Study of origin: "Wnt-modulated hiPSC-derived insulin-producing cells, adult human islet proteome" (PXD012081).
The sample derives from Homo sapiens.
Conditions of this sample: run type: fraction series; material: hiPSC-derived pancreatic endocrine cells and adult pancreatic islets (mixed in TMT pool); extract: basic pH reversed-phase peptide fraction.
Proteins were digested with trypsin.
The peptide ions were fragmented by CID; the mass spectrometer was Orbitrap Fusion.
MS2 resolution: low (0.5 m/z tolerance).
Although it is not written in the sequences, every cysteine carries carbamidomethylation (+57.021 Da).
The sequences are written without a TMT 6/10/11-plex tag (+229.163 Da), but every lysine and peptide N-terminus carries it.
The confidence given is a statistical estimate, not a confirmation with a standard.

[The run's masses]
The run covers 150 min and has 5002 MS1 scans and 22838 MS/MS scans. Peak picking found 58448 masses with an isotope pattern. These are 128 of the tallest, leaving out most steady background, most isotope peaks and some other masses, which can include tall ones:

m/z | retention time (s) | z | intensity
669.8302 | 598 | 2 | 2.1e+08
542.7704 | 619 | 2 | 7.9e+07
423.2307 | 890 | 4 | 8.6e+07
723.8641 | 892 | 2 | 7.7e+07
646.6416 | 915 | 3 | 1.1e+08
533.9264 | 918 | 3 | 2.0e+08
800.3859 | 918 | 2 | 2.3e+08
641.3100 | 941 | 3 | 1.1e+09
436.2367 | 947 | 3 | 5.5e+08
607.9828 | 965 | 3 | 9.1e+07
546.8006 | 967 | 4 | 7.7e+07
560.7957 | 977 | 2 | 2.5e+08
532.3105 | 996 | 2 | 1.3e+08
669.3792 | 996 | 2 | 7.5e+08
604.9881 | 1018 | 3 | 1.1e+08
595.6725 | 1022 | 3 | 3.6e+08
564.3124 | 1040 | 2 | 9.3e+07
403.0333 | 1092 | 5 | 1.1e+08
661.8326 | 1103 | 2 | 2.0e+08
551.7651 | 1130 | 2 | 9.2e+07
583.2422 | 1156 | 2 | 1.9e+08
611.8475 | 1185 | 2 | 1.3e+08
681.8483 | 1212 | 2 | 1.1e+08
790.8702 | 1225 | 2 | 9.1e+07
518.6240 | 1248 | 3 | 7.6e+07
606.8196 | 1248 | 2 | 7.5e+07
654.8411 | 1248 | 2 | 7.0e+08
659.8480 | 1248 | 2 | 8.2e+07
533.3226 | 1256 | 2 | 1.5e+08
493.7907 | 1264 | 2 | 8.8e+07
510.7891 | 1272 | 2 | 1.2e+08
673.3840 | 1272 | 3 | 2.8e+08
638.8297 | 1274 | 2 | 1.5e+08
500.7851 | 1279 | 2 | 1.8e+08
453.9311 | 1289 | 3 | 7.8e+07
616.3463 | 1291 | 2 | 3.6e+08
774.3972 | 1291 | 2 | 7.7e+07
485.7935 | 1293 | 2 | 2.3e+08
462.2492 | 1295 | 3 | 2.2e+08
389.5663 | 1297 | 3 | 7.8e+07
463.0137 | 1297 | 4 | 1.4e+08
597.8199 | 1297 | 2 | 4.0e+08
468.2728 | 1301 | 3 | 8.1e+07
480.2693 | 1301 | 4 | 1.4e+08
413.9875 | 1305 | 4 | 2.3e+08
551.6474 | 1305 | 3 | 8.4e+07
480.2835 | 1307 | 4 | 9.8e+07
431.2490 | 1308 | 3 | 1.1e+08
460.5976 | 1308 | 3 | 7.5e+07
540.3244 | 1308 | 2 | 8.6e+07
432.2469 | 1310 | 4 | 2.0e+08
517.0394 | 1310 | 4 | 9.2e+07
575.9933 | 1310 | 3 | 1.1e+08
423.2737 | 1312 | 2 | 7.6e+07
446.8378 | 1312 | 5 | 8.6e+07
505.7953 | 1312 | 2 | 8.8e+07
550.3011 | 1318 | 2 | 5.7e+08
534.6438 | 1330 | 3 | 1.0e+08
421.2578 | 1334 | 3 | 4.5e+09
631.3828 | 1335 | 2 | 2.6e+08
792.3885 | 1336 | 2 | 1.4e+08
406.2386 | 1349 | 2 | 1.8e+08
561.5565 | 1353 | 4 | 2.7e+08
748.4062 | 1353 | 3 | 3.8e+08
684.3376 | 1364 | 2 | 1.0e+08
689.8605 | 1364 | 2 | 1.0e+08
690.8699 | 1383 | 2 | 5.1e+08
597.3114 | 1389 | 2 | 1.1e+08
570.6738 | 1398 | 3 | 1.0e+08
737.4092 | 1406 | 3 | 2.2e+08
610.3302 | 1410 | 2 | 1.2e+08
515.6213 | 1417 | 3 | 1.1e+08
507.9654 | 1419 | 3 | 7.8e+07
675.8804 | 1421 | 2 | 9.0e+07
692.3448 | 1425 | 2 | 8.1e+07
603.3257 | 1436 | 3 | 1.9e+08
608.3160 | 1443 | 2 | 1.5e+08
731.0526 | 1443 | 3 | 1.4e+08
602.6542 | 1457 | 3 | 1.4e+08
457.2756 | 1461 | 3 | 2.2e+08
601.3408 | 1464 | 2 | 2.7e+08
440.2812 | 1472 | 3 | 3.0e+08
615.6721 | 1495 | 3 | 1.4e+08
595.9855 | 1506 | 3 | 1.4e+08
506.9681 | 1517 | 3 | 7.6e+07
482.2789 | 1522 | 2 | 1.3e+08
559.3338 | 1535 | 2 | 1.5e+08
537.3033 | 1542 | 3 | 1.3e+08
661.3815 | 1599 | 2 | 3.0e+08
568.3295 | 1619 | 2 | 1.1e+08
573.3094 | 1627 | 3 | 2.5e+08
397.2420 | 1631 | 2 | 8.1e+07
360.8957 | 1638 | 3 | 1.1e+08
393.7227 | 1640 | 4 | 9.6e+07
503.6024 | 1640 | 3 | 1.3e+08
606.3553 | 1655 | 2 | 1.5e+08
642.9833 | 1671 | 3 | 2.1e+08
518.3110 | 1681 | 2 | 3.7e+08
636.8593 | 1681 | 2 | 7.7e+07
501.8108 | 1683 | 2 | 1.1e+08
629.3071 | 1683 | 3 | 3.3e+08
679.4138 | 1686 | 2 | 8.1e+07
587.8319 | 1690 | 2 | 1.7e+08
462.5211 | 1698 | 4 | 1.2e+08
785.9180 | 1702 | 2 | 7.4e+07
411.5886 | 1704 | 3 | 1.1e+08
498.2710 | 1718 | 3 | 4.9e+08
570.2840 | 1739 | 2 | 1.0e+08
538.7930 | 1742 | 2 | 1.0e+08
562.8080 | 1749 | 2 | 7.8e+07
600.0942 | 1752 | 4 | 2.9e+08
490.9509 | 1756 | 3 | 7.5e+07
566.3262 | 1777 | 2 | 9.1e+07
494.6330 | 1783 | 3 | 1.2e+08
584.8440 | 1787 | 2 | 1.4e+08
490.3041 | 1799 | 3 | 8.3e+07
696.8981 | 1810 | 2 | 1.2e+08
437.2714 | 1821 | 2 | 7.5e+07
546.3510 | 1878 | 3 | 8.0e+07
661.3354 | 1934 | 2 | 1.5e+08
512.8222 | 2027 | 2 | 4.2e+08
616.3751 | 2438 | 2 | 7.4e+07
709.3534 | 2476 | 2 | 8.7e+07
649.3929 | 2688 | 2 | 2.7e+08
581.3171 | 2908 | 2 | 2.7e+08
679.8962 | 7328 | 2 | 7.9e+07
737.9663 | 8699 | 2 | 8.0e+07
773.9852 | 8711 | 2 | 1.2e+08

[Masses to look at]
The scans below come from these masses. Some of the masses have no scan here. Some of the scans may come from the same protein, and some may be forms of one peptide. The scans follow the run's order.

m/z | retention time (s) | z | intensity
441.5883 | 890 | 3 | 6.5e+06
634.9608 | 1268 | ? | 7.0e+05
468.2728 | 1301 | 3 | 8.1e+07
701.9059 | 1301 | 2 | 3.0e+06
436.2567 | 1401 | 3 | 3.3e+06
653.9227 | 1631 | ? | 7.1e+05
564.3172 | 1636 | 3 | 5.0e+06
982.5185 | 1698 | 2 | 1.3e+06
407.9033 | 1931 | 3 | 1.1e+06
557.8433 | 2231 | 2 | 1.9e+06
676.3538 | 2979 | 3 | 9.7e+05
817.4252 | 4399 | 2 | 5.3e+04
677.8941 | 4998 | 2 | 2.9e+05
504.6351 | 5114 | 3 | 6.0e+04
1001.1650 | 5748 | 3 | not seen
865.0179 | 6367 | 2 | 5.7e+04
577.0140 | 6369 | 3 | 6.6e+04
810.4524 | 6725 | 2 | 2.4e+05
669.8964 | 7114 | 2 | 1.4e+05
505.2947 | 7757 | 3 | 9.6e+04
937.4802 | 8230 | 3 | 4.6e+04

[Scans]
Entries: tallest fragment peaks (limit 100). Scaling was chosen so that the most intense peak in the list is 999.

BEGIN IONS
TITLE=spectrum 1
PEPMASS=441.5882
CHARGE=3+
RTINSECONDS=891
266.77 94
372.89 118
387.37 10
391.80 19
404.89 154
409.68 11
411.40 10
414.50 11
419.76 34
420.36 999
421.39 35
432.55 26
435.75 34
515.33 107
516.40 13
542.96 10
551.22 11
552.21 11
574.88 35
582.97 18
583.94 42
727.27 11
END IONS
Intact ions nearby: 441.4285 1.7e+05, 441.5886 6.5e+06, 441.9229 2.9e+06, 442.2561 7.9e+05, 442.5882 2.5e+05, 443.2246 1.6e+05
Shortlist: {"GIDM(ox)EKR": "90%"}
Ions assigned:
  266.77 y2++
  404.89 y4++
  515.33 b3
  574.88 b6++
  435.75 p-H2O+++
  516.40 b3 isotope

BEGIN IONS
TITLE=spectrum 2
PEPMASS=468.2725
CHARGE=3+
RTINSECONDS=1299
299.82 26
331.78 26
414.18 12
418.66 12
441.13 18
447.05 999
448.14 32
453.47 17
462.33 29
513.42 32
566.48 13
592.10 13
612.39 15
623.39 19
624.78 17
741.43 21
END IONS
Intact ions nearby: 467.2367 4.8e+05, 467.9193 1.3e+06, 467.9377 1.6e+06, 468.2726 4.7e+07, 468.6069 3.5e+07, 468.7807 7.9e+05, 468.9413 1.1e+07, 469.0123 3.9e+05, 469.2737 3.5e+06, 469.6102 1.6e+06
Shortlist: {"ALVVEM(ox)SRPR": "85%"}
Ions assigned:
  331.78 y5++
  513.42 b3
  741.43 b5
  462.33 p-H2O+++

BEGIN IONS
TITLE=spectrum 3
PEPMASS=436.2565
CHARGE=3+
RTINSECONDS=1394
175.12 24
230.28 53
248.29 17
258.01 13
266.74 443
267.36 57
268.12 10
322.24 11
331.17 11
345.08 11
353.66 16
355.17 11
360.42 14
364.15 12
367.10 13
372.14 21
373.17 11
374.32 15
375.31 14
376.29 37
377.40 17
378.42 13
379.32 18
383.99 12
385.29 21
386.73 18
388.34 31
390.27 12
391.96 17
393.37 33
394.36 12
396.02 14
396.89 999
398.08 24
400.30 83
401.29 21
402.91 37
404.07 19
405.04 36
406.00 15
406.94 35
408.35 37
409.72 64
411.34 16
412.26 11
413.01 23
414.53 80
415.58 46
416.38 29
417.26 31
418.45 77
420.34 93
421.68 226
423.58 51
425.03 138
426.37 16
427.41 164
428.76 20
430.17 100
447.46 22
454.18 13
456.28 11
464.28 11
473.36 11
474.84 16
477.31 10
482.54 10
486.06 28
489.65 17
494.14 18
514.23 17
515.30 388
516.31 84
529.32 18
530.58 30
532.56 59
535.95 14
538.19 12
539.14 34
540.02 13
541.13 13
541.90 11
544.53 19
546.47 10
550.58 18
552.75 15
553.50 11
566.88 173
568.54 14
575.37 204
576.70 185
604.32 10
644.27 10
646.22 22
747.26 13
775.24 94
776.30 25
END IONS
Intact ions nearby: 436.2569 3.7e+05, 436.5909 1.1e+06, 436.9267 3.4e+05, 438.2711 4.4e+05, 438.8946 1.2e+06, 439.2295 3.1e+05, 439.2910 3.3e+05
Compared with scan 1, the neutral mass is about 16.00 Da lighter. The peaks in common include that scan's b3 and y2++. Shifted by that mass, divided by the ion's charge: that scan's b6++ to 566.88, y4++ to 396.89.
Shortlist: {"GIDMEKR": "95%"}
Ions assigned:
  175.12 y1
  532.56 y2
  266.74 y2++
  396.89 y4++
  400.30 b2
  515.30 b3
  646.22 b4
  775.24 b5
  566.88 b6++
  401.29 b2 isotope
  516.31 b3 isotope
  776.30 b5 isotope

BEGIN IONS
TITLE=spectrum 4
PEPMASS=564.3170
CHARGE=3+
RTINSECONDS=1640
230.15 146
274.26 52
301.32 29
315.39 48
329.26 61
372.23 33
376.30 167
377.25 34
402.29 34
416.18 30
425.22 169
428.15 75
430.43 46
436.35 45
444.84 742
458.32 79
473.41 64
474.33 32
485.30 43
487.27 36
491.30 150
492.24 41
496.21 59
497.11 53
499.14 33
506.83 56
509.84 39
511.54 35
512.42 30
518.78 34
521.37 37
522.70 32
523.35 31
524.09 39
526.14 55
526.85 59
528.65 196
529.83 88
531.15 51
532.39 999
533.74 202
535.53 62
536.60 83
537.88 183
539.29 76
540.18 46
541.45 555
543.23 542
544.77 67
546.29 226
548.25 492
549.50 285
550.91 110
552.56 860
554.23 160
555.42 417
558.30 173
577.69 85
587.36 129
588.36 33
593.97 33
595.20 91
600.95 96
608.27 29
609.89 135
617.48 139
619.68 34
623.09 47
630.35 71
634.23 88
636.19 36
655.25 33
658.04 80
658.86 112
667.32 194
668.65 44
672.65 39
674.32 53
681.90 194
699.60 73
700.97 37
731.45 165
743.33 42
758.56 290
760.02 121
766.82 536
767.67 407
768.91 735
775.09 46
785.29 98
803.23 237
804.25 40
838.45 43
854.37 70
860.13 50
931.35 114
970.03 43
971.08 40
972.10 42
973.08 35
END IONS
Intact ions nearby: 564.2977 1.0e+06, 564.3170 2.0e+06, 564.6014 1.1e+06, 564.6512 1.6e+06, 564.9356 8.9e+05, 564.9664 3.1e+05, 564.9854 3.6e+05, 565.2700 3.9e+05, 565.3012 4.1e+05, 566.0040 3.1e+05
Shortlist: {"VEESEGALRDK": "99%"}
Ions assigned:
  376.30 y1
  491.30 y2
  444.84 y6++
  552.56 y8++
  617.48 y9++
  681.90 y10++
  329.26 b1
  458.32 b2
  587.36 b3
  674.32 b4
  803.23 b5
  931.35 b7
  600.95 b9++
  377.25 y1 isotope
  492.24 y2 isotope
  588.36 b3 isotope
  804.25 b5 isotope

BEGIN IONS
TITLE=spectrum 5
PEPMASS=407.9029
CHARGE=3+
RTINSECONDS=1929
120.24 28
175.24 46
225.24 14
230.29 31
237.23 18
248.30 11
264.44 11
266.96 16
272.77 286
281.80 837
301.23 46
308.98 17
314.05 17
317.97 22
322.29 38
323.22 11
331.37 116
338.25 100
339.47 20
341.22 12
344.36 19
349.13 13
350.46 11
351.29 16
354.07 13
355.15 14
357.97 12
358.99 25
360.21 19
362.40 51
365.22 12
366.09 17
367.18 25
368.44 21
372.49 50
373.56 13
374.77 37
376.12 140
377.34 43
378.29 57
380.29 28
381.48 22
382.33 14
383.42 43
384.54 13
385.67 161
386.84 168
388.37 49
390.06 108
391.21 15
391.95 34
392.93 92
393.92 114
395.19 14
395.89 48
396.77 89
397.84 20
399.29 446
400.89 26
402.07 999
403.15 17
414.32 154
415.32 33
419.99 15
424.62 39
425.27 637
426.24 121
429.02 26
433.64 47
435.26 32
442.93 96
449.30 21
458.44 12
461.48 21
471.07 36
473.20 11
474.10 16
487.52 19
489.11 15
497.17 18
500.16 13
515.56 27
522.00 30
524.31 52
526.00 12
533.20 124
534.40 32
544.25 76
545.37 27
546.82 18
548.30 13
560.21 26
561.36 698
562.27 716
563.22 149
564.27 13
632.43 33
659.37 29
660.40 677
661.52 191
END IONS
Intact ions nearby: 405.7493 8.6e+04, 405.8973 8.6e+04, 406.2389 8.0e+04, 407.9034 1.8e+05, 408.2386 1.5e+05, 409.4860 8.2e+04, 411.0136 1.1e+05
Shortlist: unknown

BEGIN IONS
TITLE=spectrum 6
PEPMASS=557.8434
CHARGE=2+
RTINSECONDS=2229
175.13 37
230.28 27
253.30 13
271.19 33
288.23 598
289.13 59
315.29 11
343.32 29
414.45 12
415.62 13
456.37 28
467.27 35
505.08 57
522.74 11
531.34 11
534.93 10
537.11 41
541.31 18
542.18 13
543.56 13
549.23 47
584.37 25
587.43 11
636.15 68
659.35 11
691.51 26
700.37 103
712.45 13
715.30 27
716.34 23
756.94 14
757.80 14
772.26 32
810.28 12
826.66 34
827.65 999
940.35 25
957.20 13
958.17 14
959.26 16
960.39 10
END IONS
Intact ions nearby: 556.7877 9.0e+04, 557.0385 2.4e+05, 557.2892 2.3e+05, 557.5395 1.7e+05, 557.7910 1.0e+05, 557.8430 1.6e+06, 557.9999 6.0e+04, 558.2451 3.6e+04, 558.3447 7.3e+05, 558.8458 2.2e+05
Shortlist: {"ILQQDIR": "98%"}
Ions assigned:
  175.13 y1
  288.23 y2
  343.32 b1
  456.37 b2
  584.37 b3
  712.45 b4
  827.65 b5
  271.19 y2-NH3

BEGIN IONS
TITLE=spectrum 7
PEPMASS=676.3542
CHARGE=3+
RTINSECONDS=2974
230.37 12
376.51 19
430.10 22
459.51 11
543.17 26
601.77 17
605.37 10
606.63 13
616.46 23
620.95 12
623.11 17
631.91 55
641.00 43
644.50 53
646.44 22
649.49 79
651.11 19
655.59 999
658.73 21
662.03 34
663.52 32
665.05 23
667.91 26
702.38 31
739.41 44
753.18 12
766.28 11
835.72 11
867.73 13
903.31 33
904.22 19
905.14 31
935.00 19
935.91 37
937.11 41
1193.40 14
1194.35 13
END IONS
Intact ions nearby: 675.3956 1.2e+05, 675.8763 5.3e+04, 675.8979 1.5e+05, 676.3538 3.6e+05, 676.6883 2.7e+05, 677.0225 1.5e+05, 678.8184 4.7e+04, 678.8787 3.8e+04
Shortlist: {"TQQDRPEICFM(ox)K": "90%"}
Ions assigned:
  663.52 y8++
  702.38 b4
  543.17 b7++

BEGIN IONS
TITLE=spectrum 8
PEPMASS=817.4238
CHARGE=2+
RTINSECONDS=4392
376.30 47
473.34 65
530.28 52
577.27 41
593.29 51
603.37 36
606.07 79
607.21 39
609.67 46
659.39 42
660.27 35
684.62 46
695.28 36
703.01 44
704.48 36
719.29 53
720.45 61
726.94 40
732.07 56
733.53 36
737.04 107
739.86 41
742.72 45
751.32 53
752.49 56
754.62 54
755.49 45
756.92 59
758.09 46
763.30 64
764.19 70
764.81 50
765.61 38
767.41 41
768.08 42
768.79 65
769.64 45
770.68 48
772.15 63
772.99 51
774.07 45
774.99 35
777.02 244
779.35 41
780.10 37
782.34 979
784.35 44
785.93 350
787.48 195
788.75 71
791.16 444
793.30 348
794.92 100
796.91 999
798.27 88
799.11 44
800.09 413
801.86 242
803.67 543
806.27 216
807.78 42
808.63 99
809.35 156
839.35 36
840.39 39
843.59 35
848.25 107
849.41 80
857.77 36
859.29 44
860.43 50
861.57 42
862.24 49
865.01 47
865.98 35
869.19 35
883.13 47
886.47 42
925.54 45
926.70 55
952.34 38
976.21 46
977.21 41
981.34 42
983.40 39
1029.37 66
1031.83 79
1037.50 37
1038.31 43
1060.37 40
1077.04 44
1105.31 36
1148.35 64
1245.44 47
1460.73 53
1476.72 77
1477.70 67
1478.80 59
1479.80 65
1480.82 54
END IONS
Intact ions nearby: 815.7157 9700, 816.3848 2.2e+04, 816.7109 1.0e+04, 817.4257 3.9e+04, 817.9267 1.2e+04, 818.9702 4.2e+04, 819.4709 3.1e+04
Shortlist: {"CSELEQQLLER": "55%"}
Ions assigned:
  530.28 y4
  719.29 b4
  848.25 b5
  808.63 p-H2O++
  809.35 p-NH3++

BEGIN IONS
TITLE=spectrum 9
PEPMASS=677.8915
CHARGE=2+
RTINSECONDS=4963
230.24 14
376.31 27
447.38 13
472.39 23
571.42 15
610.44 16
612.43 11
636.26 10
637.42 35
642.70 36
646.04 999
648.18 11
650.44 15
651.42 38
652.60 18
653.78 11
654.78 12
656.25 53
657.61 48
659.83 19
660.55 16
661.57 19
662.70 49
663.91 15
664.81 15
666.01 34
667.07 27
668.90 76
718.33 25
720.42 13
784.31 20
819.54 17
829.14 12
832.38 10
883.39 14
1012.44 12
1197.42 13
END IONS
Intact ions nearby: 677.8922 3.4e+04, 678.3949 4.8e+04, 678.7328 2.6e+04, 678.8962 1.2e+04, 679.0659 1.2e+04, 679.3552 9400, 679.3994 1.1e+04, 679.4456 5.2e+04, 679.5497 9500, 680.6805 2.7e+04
Shortlist: {"LEVFNM(ox)K": "90%"}
Ions assigned:
  376.31 y1
  637.42 y3
  784.31 y4
  472.39 b2
  718.33 b4
  668.90 p-H2O++

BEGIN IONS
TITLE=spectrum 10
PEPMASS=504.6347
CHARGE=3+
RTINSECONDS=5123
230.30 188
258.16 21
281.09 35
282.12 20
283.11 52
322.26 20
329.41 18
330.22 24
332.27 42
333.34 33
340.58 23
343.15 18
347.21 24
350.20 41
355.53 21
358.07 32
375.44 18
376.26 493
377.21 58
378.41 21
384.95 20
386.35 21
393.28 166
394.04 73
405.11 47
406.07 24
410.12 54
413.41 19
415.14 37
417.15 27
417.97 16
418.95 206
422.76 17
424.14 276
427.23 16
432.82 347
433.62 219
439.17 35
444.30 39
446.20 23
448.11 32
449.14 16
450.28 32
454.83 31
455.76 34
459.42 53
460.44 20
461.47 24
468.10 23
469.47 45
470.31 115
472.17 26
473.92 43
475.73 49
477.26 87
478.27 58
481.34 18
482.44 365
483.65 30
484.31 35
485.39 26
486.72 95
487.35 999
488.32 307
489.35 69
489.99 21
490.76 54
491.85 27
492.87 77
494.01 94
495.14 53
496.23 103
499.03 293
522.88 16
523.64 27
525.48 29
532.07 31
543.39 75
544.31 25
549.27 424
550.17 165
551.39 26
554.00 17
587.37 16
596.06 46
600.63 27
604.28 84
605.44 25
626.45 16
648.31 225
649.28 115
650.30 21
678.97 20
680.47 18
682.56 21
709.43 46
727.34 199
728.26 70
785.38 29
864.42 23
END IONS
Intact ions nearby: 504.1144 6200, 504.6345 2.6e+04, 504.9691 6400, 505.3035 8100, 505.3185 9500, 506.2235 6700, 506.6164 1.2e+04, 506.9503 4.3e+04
Shortlist: {"LLSPSHVVQFR": "70%"}
Ions assigned:
  450.28 y3
  549.27 y4
  648.31 y5
  785.38 y6
  393.28 y6++
  543.39 b3
  727.34 b5
  864.42 b6
  432.82 b6++
  482.44 b7++
  544.31 b3 isotope
  550.17 y4 isotope
  649.28 y5 isotope
  728.26 b5 isotope

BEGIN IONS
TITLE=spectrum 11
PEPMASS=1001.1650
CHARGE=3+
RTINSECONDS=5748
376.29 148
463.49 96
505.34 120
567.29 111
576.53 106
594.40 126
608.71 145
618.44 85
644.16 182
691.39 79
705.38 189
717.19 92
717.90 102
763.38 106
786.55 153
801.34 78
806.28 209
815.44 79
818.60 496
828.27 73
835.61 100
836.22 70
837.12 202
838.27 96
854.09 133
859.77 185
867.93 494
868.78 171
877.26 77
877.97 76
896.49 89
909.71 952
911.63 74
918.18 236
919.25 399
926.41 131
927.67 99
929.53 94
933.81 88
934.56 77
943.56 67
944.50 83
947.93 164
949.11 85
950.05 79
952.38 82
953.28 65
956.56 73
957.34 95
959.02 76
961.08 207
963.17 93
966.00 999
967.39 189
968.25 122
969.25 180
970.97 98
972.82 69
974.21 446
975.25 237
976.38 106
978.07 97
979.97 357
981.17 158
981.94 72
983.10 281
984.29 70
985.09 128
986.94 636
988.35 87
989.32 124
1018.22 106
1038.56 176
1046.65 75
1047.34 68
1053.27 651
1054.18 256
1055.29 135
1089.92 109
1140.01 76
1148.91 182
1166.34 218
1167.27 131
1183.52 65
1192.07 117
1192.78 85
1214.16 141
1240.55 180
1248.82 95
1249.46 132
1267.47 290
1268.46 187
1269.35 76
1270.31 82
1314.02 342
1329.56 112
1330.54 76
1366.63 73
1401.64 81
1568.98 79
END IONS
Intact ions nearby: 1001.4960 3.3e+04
Shortlist: {"AEHPVYNM(ox)VM(ox)SDVTISCTSLEK": "99%"}
Ions assigned:
  376.29 y1
  505.34 y2
  705.38 y4
  806.28 y5
  1053.27 y7
  1166.34 y8
  1267.47 y9
  1366.63 y10
  1038.56 y16++
  567.29 b3
  763.38 b5
  926.41 b6
  463.49 b6++
  594.40 b8++
  717.19 b10++
  818.60 b12++
  867.93 b13++
  918.18 b14++
  1018.22 b16++
  1148.91 b18++
  1192.78 b19++
  1248.82 b20++
  1314.02 b21++
  1140.01 b18-H2O++
  1183.52 b19-H2O++
  909.71 b14-H2O++ or b14-NH3++
  1054.18 y7 isotope
  1167.27 y8 isotope

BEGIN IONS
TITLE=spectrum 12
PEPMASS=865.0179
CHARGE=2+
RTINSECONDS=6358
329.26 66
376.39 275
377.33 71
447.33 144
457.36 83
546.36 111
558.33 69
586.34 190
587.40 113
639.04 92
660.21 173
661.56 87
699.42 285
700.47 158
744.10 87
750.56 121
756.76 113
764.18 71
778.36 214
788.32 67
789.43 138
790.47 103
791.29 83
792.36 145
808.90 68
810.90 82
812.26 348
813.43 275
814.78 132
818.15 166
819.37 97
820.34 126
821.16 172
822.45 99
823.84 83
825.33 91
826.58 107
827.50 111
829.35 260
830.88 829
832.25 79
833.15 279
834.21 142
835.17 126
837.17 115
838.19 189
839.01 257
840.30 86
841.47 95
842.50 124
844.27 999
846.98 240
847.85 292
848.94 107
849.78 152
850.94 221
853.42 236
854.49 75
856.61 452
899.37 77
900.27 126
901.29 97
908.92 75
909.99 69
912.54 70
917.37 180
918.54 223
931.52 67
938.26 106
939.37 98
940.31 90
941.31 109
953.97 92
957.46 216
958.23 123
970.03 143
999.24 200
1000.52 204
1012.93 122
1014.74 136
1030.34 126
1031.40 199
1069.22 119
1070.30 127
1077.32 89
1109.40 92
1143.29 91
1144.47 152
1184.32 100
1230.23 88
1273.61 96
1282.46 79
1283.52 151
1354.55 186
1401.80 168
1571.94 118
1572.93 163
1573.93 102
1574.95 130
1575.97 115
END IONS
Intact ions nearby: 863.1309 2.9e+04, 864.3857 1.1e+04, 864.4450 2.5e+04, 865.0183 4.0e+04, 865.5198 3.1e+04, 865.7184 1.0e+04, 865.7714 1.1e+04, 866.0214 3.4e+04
Shortlist: {"VQELIQENVAK": "99%"}
Ions assigned:
  376.39 y1
  447.33 y2
  546.36 y3
  660.21 y4
  789.43 y5
  917.37 y6
  329.26 b1
  457.36 b2
  586.34 b3
  699.42 b4
  812.26 b5
  1282.46 b9
  899.37 y6-H2O
  558.33 a3
  912.54 a6
  377.33 y1 isotope
  700.47 b4 isotope

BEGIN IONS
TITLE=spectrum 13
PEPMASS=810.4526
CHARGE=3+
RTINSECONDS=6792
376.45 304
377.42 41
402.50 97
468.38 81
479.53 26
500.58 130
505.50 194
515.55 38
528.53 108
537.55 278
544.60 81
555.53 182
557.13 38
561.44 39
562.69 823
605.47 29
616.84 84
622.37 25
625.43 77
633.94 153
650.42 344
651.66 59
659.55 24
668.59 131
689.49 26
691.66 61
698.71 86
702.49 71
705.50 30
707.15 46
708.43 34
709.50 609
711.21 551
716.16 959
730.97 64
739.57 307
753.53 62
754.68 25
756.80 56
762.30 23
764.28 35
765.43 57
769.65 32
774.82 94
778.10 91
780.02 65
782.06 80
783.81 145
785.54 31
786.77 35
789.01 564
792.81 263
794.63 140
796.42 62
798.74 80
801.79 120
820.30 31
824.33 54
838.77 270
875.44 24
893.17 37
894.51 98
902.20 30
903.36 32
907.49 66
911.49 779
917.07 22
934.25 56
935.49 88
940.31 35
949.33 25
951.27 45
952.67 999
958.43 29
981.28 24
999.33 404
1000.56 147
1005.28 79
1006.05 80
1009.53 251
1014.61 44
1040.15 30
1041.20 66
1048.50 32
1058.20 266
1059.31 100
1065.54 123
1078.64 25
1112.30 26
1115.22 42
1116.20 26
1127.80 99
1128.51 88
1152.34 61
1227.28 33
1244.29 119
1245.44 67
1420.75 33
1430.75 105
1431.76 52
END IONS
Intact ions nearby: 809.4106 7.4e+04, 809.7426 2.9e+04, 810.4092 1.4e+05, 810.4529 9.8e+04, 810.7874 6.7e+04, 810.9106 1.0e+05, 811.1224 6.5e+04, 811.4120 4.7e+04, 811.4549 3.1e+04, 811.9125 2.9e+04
Shortlist: {"AGGLPGAAQGPPNLPGQTTIQVR": "99%"}
Ions assigned:
  999.33 y9
  500.58 y9++
  1420.75 y13
  711.21 y13++
  739.57 y14++
  838.77 y16++
  1065.54 y22++
  528.53 b4
  625.43 b5
  753.53 b7
  824.33 b8
  952.67 b9
  1009.53 b10
  505.50 b10++
  1430.75 b14
  716.16 b14++
  792.81 b16++
  907.49 b18++
  1014.61 b20++
  1128.51 b22++
  794.63 y15-H2O++
  935.49 b9-NH3
  650.42 b13-H2O++
  754.68 b7 isotope
  1431.76 b14 isotope

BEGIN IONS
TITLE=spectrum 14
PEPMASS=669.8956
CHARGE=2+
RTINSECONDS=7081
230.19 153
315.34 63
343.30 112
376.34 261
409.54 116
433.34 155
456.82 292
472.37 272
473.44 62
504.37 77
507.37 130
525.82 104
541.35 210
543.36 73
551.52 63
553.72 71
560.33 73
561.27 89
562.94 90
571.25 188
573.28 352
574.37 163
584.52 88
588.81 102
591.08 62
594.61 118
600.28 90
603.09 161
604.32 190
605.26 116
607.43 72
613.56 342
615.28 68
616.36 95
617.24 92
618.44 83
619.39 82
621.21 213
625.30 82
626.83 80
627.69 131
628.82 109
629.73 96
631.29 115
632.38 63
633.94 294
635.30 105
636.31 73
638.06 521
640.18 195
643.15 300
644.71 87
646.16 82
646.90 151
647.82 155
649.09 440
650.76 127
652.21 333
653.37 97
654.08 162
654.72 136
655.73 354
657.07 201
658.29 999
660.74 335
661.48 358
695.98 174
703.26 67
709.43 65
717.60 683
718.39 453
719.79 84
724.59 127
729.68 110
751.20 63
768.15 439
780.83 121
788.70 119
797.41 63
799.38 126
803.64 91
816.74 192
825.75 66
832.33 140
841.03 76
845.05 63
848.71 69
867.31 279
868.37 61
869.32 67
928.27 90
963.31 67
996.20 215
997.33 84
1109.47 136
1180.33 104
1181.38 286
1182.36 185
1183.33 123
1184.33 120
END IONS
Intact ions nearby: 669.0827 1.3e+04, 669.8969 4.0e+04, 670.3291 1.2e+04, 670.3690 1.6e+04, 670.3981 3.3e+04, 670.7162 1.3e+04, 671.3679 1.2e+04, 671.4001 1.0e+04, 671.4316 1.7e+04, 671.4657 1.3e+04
Relative to scan 9, the neutral mass is about 15.99 Da lighter. Shared peaks include that scan's y1. Moved by the same mass: that scan's y3 to 621.21, y4 to 768.15.
Shortlist: {"LEVFNMK": "99%"}
Ions assigned:
  376.34 y1
  507.37 y2
  621.21 y3
  768.15 y4
  867.31 y5
  343.30 b1
  571.25 b3
  832.33 b5
  963.31 b6
  751.20 y4-NH3
  543.36 a3
  660.74 p-H2O++
  868.37 y5 isotope

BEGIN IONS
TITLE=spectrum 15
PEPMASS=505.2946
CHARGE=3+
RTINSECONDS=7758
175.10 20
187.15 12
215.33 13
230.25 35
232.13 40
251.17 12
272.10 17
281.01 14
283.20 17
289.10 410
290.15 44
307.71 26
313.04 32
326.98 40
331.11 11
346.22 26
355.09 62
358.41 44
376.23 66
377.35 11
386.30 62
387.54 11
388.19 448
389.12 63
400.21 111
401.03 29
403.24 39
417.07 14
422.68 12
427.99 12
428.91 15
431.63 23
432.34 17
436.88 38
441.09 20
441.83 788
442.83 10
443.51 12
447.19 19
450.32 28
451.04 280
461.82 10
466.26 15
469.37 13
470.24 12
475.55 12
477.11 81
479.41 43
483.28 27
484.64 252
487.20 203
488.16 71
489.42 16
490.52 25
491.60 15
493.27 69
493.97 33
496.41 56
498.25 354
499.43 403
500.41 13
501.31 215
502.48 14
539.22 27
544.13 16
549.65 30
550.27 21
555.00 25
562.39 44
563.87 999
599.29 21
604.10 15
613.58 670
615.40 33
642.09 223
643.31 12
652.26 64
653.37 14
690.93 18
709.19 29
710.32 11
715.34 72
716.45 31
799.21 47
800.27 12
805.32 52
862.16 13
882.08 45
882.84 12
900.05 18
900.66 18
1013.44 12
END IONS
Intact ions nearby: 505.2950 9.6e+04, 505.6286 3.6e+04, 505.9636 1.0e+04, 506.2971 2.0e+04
Shortlist: {"HGDIFTILVGGR": "99%"}
Ions assigned:
  175.10 y1
  232.13 y2
  289.10 y3
  388.19 y4
  501.31 y5
  307.71 y6++
  715.34 y7
  358.41 y7++
  431.63 y8++
  539.22 b3
  652.26 b4
  400.21 b5++
  451.04 b6++
  563.87 b8++
  613.58 b9++
  642.09 b10++
  483.28 y5-H2O
  441.83 b6-H2O++
  498.25 b7-H2O++
  499.43 p-H2O+++
  389.12 y4 isotope
  502.48 y5 isotope
  653.37 b4 isotope
  716.45 y7 isotope

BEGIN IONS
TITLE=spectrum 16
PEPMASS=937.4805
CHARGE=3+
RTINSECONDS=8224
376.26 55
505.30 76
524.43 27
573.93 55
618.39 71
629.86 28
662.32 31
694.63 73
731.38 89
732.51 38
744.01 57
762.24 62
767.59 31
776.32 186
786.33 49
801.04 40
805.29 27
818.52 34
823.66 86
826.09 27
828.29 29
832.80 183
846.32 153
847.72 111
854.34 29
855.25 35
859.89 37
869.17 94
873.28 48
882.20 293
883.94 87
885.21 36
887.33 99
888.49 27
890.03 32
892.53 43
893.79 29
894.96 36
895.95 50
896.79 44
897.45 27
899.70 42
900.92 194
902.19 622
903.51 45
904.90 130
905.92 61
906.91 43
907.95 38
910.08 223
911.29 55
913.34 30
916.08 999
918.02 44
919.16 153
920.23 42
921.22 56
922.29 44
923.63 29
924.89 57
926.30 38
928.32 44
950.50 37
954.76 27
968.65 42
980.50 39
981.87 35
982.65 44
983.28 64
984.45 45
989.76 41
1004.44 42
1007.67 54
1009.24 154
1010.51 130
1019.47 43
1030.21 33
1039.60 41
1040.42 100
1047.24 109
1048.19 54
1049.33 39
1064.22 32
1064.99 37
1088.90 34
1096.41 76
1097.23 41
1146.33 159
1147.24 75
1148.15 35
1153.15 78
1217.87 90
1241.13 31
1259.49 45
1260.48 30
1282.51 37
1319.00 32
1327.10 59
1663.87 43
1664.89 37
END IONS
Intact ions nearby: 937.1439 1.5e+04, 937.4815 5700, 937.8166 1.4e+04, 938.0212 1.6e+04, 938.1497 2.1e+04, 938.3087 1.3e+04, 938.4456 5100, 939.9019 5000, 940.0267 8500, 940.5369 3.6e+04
Shortlist: {"VAM(ox)SHFEPNEYIHYDLLEK picked at isotope +1": "95%"}
Ions assigned:
  731.38 y4
  846.32 y5
  1009.24 y6
  1146.33 y7
  1259.49 y8
  776.32 y10++
  882.20 y12++
  1047.24 b7
  832.80 b12++
  900.92 b13++
  1040.42 b15++
  1096.41 b16++
  1217.87 b18++
  828.29 y5-H2O
  823.66 b12-NH3++ or b12-H2O++
  732.51 y4 isotope
  1048.19 b7 isotope
  1147.24 y7 isotope
  1260.48 y8 isotope

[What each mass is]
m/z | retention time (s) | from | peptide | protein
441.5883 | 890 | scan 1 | GIDM(ox)EKR | NOL9
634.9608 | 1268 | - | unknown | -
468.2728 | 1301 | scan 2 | ALVVEM(ox)SRPR | RBM14
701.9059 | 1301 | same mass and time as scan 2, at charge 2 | ALVVEM(ox)SRPR | RBM14
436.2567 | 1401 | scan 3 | GIDMEKR | NOL9
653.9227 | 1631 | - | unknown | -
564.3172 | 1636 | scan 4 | VEESEGALRDK | CROCC
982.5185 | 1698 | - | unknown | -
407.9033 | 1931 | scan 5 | unknown | -
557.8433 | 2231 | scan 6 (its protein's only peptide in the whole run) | ILQQDIR | WNT6 (rests on one peptide)
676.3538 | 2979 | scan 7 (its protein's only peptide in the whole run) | TQQDRPEICFM(ox)K | ATP2C1 (rests on one peptide)
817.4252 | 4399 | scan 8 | CSELEQQLLER (uncertain) | CROCC, if the peptide is right
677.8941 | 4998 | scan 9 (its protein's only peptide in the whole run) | LEVFNM(ox)K | GORASP1 (rests on one peptide)
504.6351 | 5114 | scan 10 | LLSPSHVVQFR (uncertain) | NOL9, if the peptide is right
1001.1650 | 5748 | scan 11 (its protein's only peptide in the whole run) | AEHPVYNM(ox)VM(ox)SDVTISCTSLEK | TOPBP1 (rests on one peptide)
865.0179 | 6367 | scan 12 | VQELIQENVAK | SBF2
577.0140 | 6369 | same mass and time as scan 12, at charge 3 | VQELIQENVAK | SBF2
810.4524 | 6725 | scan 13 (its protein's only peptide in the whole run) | AGGLPGAAQGPPNLPGQTTIQVR | MEX3D (rests on one peptide)
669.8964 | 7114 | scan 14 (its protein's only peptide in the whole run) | LEVFNMK | GORASP1 (rests on one peptide)
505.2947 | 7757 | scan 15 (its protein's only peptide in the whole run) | HGDIFTILVGGR | PTGIS (rests on one peptide)
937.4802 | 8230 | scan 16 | VAM(ox)SHFEPNEYIHYDLLEK picked at isotope +1 | ACO2